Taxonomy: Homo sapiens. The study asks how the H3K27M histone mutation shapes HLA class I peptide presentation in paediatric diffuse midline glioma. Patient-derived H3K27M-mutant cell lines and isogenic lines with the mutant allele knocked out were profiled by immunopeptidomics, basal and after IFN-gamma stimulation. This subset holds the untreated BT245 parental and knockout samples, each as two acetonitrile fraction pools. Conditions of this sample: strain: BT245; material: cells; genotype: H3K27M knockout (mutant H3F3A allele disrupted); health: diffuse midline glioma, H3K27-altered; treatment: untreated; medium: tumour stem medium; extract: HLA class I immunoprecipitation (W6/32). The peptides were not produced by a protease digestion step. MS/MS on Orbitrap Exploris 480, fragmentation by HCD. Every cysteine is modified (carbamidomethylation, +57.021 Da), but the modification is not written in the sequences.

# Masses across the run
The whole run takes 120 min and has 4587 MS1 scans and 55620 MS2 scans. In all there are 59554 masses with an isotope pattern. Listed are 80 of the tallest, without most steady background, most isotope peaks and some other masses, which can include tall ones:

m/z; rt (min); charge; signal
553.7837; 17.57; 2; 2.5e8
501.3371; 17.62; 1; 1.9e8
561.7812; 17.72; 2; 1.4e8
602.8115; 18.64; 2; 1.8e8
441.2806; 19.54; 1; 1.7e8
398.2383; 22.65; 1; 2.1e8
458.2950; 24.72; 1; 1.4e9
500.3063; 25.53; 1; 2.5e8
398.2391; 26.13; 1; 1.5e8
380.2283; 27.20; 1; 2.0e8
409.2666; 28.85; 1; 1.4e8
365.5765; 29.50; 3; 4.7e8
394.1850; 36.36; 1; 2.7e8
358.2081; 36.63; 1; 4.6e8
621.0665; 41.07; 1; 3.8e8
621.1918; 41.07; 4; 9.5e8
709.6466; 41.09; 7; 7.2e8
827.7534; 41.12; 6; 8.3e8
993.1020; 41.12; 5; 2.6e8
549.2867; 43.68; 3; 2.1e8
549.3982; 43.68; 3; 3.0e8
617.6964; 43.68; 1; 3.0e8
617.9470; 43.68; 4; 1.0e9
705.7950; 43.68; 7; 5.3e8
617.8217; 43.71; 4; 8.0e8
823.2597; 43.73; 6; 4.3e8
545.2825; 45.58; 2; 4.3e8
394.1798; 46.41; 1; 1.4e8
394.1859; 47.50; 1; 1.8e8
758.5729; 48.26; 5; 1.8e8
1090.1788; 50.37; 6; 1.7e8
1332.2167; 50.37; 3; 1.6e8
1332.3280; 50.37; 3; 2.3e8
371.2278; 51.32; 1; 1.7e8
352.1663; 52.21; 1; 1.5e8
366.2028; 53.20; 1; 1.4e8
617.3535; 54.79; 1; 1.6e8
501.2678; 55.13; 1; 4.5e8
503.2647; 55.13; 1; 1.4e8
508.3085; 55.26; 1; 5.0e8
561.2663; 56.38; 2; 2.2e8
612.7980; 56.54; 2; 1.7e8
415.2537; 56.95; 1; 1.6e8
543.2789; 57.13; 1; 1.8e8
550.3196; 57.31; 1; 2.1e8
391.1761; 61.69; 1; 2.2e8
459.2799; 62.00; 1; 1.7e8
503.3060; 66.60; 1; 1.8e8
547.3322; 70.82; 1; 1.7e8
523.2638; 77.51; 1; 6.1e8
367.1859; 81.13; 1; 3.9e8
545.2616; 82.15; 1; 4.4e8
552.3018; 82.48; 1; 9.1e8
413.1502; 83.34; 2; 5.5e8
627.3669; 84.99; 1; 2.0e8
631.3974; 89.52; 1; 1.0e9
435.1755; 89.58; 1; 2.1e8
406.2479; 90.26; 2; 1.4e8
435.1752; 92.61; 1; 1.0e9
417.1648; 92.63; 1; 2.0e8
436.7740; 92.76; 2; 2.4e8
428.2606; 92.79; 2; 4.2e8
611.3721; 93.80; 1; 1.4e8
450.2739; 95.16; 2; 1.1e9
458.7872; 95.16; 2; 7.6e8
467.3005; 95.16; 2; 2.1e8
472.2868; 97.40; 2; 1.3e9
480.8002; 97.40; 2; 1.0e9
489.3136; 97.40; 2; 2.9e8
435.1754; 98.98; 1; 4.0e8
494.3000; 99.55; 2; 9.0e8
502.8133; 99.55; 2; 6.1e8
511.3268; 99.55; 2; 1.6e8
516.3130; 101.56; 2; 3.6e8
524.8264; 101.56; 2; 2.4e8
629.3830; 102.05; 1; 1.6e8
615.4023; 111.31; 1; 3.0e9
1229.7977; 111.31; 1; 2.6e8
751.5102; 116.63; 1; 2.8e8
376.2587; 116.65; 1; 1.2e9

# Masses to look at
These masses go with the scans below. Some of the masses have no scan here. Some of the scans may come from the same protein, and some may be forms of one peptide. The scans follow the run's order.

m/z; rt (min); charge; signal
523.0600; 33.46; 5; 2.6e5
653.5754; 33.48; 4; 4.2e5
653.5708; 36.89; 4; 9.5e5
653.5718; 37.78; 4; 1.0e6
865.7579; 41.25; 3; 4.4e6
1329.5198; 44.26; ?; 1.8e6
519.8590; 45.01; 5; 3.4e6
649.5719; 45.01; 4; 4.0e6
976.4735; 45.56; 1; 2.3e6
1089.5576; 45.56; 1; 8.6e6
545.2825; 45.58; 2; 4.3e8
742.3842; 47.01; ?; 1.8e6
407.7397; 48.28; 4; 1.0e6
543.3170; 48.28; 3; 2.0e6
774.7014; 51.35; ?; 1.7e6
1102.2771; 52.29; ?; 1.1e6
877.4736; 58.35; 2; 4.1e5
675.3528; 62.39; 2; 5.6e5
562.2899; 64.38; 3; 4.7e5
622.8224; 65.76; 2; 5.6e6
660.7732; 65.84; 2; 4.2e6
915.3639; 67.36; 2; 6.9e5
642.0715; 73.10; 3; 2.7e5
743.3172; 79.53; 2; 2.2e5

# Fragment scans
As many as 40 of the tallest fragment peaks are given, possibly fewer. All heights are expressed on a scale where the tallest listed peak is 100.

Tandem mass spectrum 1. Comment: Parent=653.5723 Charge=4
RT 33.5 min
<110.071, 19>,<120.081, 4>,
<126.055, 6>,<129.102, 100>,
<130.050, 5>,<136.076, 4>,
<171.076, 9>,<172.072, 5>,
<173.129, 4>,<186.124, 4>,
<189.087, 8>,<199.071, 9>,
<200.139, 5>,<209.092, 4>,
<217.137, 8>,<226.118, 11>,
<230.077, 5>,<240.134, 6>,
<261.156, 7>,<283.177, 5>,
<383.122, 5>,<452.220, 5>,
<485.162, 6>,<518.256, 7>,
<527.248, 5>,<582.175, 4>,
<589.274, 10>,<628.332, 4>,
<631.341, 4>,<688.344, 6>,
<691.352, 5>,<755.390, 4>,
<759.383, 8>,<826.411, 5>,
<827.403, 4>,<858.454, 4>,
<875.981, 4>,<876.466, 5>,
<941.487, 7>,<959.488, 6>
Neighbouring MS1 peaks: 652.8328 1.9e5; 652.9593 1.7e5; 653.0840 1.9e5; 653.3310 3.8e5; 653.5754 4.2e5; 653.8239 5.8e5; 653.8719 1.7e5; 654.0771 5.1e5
Fragment annotation:
y4+ 452.22
y5+ +H 589.27
y6+ +V 688.34
y7+ +A 759.38
y8+ +V 858.45
y9+ +T 959.49
y13++ 691.35
y14++ +K 755.39
y16++ +IQ 875.98
y17++ +M 941.49
b2-H2O+ 199.07
b5-H2O+ 485.16
a2+ 189.09
Imm-H 110.07
Suggested sequence: ESDNGNIMIQKHDGITVAVHKM(ox)AS
How sure: fairly high, 90%
Also possible: none

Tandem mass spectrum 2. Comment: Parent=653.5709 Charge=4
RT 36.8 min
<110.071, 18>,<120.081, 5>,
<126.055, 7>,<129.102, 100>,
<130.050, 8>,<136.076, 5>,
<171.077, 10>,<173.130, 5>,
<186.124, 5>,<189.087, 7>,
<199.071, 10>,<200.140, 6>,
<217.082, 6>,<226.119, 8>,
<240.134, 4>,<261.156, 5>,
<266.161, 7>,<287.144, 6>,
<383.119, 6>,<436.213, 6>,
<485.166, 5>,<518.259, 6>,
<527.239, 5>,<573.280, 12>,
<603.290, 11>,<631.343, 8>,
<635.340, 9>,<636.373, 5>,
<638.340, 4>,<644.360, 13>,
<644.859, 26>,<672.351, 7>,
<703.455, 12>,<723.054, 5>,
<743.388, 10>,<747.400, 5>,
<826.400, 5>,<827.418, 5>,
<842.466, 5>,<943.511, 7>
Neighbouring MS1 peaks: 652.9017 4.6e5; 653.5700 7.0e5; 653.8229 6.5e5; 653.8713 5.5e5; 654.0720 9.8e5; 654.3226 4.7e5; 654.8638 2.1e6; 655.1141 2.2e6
Fragment annotation:
y5+ 573.28
y5++ 287.14
y6+ +V 672.35
y7+ +A 743.39
y8+ +V 842.47
y9+ +T 943.51
y14++ 747.40
b2+ +ES 217.08
b2-H2O+ 199.07
b5-H2O+ 485.17
a2+ 189.09
Imm-H 110.07
Suggested sequence: ESDNGNIM(ox)IQKHDGITVAVHKMAS
How sure: fairly high, 90%
Also possible: none

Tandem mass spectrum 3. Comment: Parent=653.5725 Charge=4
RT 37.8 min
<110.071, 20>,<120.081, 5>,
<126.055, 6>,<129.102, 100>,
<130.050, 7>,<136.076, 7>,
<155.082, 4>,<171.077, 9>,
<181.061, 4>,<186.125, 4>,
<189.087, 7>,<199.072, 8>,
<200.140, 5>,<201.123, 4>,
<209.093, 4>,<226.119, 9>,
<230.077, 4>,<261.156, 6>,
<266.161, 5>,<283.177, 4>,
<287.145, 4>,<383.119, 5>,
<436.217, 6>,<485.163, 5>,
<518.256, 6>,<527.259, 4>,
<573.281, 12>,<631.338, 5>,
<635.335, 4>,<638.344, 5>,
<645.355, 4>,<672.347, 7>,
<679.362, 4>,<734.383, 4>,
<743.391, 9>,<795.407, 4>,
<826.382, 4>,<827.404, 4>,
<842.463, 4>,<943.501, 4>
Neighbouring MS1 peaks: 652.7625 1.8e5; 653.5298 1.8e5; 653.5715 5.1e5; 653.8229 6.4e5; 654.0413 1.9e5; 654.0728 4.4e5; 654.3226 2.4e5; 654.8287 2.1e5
The same precursor as scan 2. The peaks in common include scan 2's y5+, y5++, y6+, y7+, y8+ and y9+.
Fragment annotation:
y4+ 436.22
y5+ +H 573.28
y5++ 287.15
y6+ +V 672.35
y7+ +A 743.39
y8+ +V 842.46
y9+ +T 943.50
b2-H2O+ 199.07
b5-H2O+ 485.16
b15-NH3++ 826.38
a2+ 189.09
Imm-H 110.07
Suggested sequence: ESDNGNIM(ox)IQKHDGITVAVHKMAS
How sure: fairly high, 90%
Also possible: none

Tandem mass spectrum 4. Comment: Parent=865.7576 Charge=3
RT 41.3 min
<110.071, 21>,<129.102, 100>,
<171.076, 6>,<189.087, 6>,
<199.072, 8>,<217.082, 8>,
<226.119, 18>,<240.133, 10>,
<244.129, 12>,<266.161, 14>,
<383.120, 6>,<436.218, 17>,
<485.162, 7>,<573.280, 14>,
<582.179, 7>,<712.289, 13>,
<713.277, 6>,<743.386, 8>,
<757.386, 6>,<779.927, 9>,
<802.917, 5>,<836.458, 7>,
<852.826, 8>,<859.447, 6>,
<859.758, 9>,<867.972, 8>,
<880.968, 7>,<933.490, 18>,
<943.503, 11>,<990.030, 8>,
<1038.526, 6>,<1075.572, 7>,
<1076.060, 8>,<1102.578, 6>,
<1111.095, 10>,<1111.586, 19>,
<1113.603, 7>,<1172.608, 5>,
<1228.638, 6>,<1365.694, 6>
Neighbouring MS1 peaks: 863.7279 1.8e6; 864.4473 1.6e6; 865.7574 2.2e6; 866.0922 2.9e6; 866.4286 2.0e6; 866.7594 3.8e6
Compared with scan 2, the neutral mass is about 16.00 Da lighter. Shared peaks include that scan's b2+, y5+, y7+ and y9+.
Fragment annotation:
y4+ 436.22
y5+ +H 573.28
y7+ +AV 743.39
y9+ +TV 943.50
y11+ +GI 1113.60
y12+ +D 1228.64
y13+ +H 1365.69
y16++ +IQK 867.97
y17++ +M 933.49
y18++ +I 990.03
y20++ +GN 1075.57
b2+ +ES 217.08
y15-NH3++ 802.92
y16-NH3++ 859.45
b2-H2O+ 199.07
b5-H2O+ 485.16
b7-H2O+ 712.29
b7-NH3+ 713.28
a2+ 189.09
precursor-H2O+++ 859.76
internal-KH 266.16
Imm-H 110.07
Suggested sequence: ESDNGNIMIQKHDGITVAVHKMAS
How sure: high, 99%
Also possible: none

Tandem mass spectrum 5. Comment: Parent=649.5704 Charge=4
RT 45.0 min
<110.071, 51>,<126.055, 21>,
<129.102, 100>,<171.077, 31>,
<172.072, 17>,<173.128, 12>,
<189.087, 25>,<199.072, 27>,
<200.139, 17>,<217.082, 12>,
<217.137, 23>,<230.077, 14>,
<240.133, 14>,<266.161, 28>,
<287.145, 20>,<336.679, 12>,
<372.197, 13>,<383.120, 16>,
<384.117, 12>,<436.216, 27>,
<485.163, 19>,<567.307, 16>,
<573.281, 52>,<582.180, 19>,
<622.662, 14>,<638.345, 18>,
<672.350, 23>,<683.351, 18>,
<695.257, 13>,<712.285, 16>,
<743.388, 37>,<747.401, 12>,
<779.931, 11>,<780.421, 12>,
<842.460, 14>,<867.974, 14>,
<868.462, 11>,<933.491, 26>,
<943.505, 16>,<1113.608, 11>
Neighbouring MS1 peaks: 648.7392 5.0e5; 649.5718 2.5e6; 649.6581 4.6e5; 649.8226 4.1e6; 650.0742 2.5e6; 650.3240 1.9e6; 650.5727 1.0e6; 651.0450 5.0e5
Same neutral mass as scan 4, at another charge, but 4 min later. The peaks in common include that scan's b2+, y5+, y7+, y9+, y11+, y16++ and y17++.
Fragment annotation:
y5+ 573.28
y5++ 287.15
y6+ +V 672.35
y6++ 336.68
y7+ +A 743.39
y7++ 372.20
y8+ +V 842.46
y9+ +T 943.51
y11+ +GI 1113.61
y13++ +HD 683.35
y14++ +K 747.40
y16++ +IQ 867.97
y17++ +M 933.49
y17+++ 622.66
b2+ +ES 217.08
b2-H2O+ 199.07
b5-H2O+ 485.16
b7-H2O+ 712.29
a2+ 189.09
internal-NG 172.07
internal-DN 230.08
internal-KH 266.16
Imm-H 110.07
Suggested sequence: ESDNGNIMIQKHDGITVAVHKMAS
How sure: high, 99%
Also possible: none

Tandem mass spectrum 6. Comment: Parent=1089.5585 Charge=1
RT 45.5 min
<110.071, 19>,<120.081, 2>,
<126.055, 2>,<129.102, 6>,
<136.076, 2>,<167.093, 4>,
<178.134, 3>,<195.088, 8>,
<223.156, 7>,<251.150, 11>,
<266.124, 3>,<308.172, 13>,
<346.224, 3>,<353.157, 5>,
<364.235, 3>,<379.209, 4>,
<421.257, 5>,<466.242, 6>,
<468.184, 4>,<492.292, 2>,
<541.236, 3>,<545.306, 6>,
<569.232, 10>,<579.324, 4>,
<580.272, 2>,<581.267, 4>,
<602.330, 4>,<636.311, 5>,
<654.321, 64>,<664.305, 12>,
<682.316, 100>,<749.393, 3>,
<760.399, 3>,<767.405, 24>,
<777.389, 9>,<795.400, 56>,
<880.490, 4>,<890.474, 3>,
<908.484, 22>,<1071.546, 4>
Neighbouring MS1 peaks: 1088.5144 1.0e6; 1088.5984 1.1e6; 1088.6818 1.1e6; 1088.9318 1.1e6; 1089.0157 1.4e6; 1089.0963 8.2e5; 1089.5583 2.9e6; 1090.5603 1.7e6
Fragment annotation:
y4+ 545.31
y5+ +G 602.33
y7+ +SA 760.40
b7+ 682.32
b8+ +I 795.40
b9+ +L 908.48
b7-H2O+ 664.31
b8-H2O+ 777.39
b9-H2O+ 890.47
a7+ 654.32
a8+ 767.41
a9+ 880.49
precursor-H2O+ 1071.55
internal-GH-CO 167.09
internal-GH 195.09
internal-HI-CO 223.16
internal-HI 251.15
internal-AGH 266.12
internal-GHI 308.17
internal-SAGH 353.16
internal-HIL 364.24
internal-AGHI 379.21
internal-GHIL 421.26
Imm-H 110.07
Imm-Y 136.08
Suggested sequence: ITDSAGHILY
How sure: high, 99%
Also possible: none

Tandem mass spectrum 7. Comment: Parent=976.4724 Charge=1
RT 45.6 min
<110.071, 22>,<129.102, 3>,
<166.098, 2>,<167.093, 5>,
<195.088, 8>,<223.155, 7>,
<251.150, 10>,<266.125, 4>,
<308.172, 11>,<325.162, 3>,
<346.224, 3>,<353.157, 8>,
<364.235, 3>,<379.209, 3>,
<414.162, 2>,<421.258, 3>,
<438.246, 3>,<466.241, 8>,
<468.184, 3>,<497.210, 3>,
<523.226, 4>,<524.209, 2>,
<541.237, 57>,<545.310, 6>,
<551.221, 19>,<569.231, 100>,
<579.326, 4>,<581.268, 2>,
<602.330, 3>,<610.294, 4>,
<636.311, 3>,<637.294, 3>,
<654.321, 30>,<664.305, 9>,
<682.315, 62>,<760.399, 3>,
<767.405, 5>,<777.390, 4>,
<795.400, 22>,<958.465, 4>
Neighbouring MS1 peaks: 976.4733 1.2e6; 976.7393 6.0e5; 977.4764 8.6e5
Relative to scan 6, this peptide measures about 113.09 Da lighter. The peaks in common include that scan's y4+, y5+ and y7+. Shifted by that mass: scan 6's b7+ to 569.23 (b6+ here), b8+ to 682.32 (b7+ here), b9+ to 795.40 (b8+ here).
Fragment annotation:
y4+ 545.31
y5+ +G 602.33
y7+ +SA 760.40
b6+ 569.23
b7+ +I 682.32
b8+ +L 795.40
b5-H2O+ 414.16
b6-H2O+ 551.22
b7-H2O+ 664.31
b8-H2O+ 777.39
a6+ 541.24
a7+ 654.32
a8+ 767.41
precursor-H2O+ 958.47
internal-GH-CO 167.09
internal-GH 195.09
internal-HI-CO 223.16
internal-HI 251.15
internal-AGH 266.13
internal-GHI 308.17
internal-SAGH 353.16
internal-HIL 364.24
internal-AGHI 379.21
internal-GHIL 421.26
Imm-H 110.07
Suggested sequence: TDSAGHILY
How sure: high, 99%
Also possible: none

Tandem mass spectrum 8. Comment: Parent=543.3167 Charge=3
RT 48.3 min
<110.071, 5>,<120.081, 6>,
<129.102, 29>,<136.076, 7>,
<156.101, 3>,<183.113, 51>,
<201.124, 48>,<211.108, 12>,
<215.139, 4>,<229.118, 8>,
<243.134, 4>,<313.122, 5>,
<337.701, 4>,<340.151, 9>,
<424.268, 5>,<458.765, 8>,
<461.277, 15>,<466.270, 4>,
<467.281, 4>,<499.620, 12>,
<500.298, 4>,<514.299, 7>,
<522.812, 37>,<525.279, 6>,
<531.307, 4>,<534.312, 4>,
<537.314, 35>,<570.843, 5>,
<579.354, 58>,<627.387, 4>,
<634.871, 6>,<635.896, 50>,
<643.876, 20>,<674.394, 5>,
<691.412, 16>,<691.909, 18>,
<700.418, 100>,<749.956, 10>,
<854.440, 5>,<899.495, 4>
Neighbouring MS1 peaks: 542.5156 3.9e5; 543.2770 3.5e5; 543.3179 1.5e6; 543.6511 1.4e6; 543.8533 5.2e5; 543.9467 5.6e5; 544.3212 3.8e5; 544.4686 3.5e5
Fragment annotation:
y5+ 674.39
y5++ 337.70
y7++ +IE 458.77
y8++ +K 522.81
y9++ +L 579.35
y10++ +L 635.90
y10+++ 424.27
y11++ +E 700.42
y11+++ 467.28
y12++ +V 749.96
b2+ +EV 229.12
y2-H2O+ 243.13
y7-NH3+ 899.50
y8-NH3++ 514.30
y9-NH3++ 570.84
y10-NH3++ 627.39
y11-H2O++ 691.41
y11-NH3++ 691.91
b2-H2O+ 211.11
b3-H2O+ 340.15
a2+ 201.12
precursor-H2O+++ 537.31
Suggested sequence: EVELLKIERRTEL
How sure: high, 99%
Also possible: none

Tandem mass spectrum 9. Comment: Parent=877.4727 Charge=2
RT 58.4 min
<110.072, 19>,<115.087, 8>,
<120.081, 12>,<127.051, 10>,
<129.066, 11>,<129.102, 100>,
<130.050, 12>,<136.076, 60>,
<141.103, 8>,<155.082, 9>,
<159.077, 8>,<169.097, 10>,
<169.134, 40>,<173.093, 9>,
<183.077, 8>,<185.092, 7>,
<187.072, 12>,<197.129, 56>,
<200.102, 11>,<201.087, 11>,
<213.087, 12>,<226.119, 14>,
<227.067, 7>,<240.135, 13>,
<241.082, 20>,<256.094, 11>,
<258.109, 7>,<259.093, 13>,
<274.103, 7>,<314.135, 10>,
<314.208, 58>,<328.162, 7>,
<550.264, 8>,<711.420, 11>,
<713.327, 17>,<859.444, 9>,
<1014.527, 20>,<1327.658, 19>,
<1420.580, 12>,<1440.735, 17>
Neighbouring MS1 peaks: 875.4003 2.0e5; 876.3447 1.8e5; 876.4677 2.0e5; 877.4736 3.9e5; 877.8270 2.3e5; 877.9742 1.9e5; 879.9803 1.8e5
Fragment annotation:
y3+ +PVV 314.21
b2+ +AQ 200.10
b3+ +Q 328.16
b7+ 711.42
b10+ +TSD 1014.53
b13+ +PTD 1327.66
b14+ +I 1440.74
b2-NH3+ 183.08
internal-DPT 314.14
Suggested sequence: AQQAAKLTSDPTDIPVV
How sure: fairly high, 90%
Also possible: none

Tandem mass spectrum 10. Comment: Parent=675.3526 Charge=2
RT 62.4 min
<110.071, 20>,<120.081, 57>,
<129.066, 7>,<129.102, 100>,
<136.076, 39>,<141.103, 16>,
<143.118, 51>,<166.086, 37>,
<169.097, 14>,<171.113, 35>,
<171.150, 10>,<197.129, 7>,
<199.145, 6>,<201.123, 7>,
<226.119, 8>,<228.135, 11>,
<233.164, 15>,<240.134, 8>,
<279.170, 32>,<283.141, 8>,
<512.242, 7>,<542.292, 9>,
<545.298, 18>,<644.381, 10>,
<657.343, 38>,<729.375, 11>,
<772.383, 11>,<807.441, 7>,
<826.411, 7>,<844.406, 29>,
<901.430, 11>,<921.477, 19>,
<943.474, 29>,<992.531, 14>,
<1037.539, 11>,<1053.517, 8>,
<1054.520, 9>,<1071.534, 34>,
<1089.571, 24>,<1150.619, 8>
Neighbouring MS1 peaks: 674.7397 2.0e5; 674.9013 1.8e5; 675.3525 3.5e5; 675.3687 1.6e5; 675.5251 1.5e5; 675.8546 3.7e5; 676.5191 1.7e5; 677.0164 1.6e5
Fragment annotation:
y1+ +F 166.09
y2+ +L 279.17
b2+ +GL 171.11
b7+ 729.38
b8+ +D 844.41
b9+ +V 943.47
b10+ +Q 1071.53
b10-H2O+ 1053.52
a2+ 143.12
internal-VQ 228.14
Imm-F 120.08
b10-H2O+ M+1 1054.52
Suggested sequence: GLETEKADVQLF
How sure: high, 99%
Also possible: none

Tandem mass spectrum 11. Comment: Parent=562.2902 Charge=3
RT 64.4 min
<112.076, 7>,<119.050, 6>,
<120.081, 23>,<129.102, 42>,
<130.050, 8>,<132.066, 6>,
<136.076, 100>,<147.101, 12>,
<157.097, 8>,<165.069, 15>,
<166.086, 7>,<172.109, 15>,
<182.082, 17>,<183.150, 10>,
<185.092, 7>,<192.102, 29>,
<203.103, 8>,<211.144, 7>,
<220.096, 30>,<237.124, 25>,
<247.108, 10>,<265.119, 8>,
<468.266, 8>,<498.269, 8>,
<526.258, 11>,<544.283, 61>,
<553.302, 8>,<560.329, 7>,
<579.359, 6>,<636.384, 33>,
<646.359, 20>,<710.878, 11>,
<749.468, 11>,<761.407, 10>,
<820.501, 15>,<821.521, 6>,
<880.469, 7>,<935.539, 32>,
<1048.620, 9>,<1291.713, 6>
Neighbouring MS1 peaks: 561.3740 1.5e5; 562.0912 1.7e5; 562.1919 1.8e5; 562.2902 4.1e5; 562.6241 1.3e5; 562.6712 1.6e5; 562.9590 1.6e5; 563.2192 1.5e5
Fragment annotation:
y1+ +Y 182.08
y4+ +LKR 579.36
y5+ +G 636.38
y6+ +L 749.47
y7+ +A 820.50
y8+ +D 935.54
y8++ 468.27
y9+ +L 1048.62
y10++ +A 560.33
y12+ +GD 1291.71
y12++ 646.36
y13++ +E 710.88
y14++ +T 761.41
b2+ +YT 265.12
b2-H2O+ 247.11
a2+ 237.12
Imm-Y 136.08
Suggested sequence: YTEGDALDALGLKRY
How sure: high, 99%
Also possible: none

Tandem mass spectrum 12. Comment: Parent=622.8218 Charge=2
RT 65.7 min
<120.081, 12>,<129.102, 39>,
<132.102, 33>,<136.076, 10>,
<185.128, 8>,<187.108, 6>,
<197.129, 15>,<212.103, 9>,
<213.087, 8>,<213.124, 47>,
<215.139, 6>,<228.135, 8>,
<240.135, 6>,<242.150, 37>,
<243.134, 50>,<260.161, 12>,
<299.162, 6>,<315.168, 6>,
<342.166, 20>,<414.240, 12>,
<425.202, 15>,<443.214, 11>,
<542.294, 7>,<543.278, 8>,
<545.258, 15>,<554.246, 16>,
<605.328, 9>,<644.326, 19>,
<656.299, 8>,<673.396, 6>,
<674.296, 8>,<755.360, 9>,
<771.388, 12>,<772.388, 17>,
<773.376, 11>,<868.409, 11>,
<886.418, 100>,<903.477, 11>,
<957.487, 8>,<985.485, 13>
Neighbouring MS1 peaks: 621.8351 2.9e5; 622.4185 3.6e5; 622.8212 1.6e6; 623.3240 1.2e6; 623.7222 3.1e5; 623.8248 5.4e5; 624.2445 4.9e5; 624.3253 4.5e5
Fragment annotation:
y1+ +L 132.10
y2+ +Q 260.16
y6+ 673.40
y8+ +TE 903.48
b2+ +(ac)-GL 213.12
b3+ +E 342.17
b4+ +T 443.21
b7+ +EKA 771.39
b8+ +D 886.42
b9+ +V 985.49
y2-H2O+ 242.15
y2-NH3+ 243.13
b4-H2O+ 425.20
b5-H2O+ 554.25
b8-H2O+ 868.41
a2+ 185.13
a9+ 957.49
internal-VQ 228.14
internal-KAD 315.17
Suggested sequence: (ac)-GLETEKADVQL
How sure: high, 99%
Also possible: none

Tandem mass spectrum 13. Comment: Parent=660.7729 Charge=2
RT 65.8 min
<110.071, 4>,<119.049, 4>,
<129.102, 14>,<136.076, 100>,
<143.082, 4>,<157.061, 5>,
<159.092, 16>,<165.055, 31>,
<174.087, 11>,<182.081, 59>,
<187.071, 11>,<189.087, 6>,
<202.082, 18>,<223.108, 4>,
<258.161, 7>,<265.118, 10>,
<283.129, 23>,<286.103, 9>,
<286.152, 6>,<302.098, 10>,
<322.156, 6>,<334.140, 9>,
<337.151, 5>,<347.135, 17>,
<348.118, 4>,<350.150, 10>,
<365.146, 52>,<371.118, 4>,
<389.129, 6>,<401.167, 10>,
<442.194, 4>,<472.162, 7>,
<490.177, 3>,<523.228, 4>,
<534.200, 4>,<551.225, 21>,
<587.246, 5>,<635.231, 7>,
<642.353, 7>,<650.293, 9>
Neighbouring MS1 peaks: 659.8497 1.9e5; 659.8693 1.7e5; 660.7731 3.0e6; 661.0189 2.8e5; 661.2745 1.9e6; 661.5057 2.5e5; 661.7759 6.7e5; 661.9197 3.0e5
Fragment annotation:
y1+ +Y 182.08
y2+ +T 283.13
b2+ +NS 202.08
b3+ +Y 365.15
b4+ +W 551.23
b5+ +V 650.29
y2-H2O+ 265.12
b3-H2O+ 347.14
b3-NH3+ 348.12
b4-NH3+ 534.20
a2+ 174.09
a3+ 337.15
a4+ 523.23
internal-GE 187.07
internal-ST 189.09
internal-GED 302.10
internal-YW-CO 322.16
internal-YW 350.15
internal-GEDS 389.13
internal-VGED 401.17
Imm-Y 136.08
Imm-W 159.09
Suggested sequence: NSYWVGEDSTY
How sure: high, 99%
Also possible: none

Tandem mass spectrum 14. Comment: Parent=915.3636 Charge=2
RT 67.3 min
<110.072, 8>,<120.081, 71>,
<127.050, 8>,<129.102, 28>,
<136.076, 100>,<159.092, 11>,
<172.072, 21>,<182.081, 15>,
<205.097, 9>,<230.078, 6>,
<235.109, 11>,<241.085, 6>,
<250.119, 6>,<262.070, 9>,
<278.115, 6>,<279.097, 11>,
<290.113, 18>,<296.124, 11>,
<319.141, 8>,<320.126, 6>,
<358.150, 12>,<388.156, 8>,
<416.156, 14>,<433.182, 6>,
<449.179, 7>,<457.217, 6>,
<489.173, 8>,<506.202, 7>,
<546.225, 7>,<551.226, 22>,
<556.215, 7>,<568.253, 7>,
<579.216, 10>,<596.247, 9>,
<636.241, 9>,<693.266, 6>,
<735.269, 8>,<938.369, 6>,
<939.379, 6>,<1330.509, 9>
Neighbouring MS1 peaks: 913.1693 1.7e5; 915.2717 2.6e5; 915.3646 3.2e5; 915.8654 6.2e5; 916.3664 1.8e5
Fragment annotation:
y1+ +Y 182.08
y2+ +N 296.12
b2+ +FG 205.10
b4+ +GG 319.14
b5+ +N 433.18
b6+ +Y 596.25
b11+ 938.37
b14+ +YND 1330.51
y2-H2O+ 278.12
y2-NH3+ 279.10
b5-NH3+ 416.16
b6-NH3+ 579.22
b7-NH3+ 636.24
b8-NH3+ 693.27
a6+ 568.25
internal-GN 172.07
internal-ND 230.08
internal-DFG 320.13
internal-GNYN 449.18
Imm-F 120.08
Imm-Y 136.08
b11+ M+1 939.38
Suggested sequence: FGGGNYGGGGNYNDFGNY
How sure: fairly high, 90%
Also possible: none

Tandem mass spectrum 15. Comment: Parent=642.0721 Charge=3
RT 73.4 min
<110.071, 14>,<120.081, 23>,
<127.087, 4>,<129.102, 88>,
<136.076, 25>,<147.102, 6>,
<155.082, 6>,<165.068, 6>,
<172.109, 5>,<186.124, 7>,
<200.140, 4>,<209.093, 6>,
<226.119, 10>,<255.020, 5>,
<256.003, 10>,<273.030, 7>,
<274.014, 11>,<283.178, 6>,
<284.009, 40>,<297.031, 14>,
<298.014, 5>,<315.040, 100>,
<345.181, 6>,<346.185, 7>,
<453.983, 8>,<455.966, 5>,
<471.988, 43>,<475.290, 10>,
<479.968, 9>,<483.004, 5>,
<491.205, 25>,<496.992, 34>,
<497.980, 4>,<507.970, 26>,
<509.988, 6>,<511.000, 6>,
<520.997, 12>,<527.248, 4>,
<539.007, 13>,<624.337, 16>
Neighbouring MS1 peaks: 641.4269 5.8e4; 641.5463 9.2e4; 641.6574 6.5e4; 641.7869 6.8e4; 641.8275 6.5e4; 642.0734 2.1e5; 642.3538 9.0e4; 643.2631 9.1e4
Fragment annotation: nothing assigned
Suggested sequence: unassigned

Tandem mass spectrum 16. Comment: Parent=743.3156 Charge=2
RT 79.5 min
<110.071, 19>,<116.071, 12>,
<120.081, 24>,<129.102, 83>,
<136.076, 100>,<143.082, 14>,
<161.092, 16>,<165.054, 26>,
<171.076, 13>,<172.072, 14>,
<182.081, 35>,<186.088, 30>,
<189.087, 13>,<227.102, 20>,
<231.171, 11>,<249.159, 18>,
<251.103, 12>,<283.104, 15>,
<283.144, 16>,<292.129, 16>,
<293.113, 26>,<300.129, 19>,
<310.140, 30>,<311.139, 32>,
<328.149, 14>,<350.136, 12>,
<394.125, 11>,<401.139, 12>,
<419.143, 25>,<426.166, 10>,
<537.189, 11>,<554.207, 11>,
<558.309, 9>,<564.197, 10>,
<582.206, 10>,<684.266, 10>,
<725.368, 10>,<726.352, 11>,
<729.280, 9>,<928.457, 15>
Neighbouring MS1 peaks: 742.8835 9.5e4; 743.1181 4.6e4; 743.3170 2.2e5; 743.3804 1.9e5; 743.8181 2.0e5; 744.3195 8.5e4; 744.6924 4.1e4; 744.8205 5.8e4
Fragment annotation:
y1+ +Y 182.08
y2+ +Q 310.14
b2+ +ST 189.09
b4+ +DD 419.14
b5+ +Y 582.21
b6+ +F 729.28
y2-H2O+ 292.13
y2-NH3+ 293.11
y3-NH3+ 350.14
b2-H2O+ 171.08
b5-H2O+ 564.20
a2+ 161.09
a5+ 554.21
internal-NG 172.07
internal-GQ 186.09
internal-YF-CO 283.14
internal-NGQ 300.13
internal-YF 311.14
internal-DDY 394.13
internal-DYF 426.17
Imm-F 120.08
Imm-Y 136.08
Suggested sequence: STDDYFYINGQY
How sure: high, 99%
Also possible: none

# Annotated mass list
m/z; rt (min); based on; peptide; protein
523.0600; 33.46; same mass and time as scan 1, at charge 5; ESDNGNIMIQKHDGITVAVHKM(ox)AS; LAMTOR5
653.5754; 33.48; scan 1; ESDNGNIMIQKHDGITVAVHKM(ox)AS; LAMTOR5
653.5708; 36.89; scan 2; ESDNGNIM(ox)IQKHDGITVAVHKMAS; LAMTOR5
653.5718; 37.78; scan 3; ESDNGNIM(ox)IQKHDGITVAVHKMAS; LAMTOR5
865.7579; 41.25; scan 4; ESDNGNIMIQKHDGITVAVHKMAS; LAMTOR5
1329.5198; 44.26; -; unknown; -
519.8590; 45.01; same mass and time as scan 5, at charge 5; ESDNGNIMIQKHDGITVAVHKMAS; LAMTOR5
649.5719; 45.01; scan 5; ESDNGNIMIQKHDGITVAVHKMAS; LAMTOR5
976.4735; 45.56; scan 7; TDSAGHILY; TMED10
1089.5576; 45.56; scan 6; ITDSAGHILY; TMED10
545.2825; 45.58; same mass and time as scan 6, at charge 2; ITDSAGHILY; TMED10
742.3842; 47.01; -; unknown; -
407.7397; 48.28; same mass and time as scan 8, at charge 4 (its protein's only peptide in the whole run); EVELLKIERRTEL; FKBP2 (rests on one peptide)
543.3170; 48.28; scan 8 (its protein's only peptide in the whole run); EVELLKIERRTEL; FKBP2 (rests on one peptide)
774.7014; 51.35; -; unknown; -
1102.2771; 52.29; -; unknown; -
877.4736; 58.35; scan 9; AQQAAKLTSDPTDIPVV; LAMTOR5
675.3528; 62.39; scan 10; GLETEKADVQLF; CAV2
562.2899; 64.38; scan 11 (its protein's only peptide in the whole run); YTEGDALDALGLKRY; POLR2L (rests on one peptide)
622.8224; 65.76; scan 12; (ac)-GLETEKADVQL; CAV2
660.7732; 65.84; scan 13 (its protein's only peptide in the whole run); NSYWVGEDSTY; RPL15 (rests on one peptide)
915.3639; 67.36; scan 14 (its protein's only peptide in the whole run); FGGGNYGGGGNYNDFGNY; HNRNPA3 (rests on one peptide)
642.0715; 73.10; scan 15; unknown; -
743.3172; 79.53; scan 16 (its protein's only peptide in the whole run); STDDYFYINGQY; N4BP2 (rests on one peptide)

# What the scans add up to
- Scans 1, 2, 3, 4, 5 and 9: 2 peptides of Ragulator complex protein LAMTOR5 (LAMTOR5, O43504). These scans cover residues 49-65 and 68-91 of its 91 residues.
- Scans 6 and 7: 2 peptides of Transmembrane emp24 domain-containing protein 10 (TMED10, P49755). These scans cover residues 76-85 of its 219 residues.
- Scans 10 and 12: 2 peptides of Caveolin-2 (CAV2, P51636). These scans cover residues 2-13 of its 162 residues.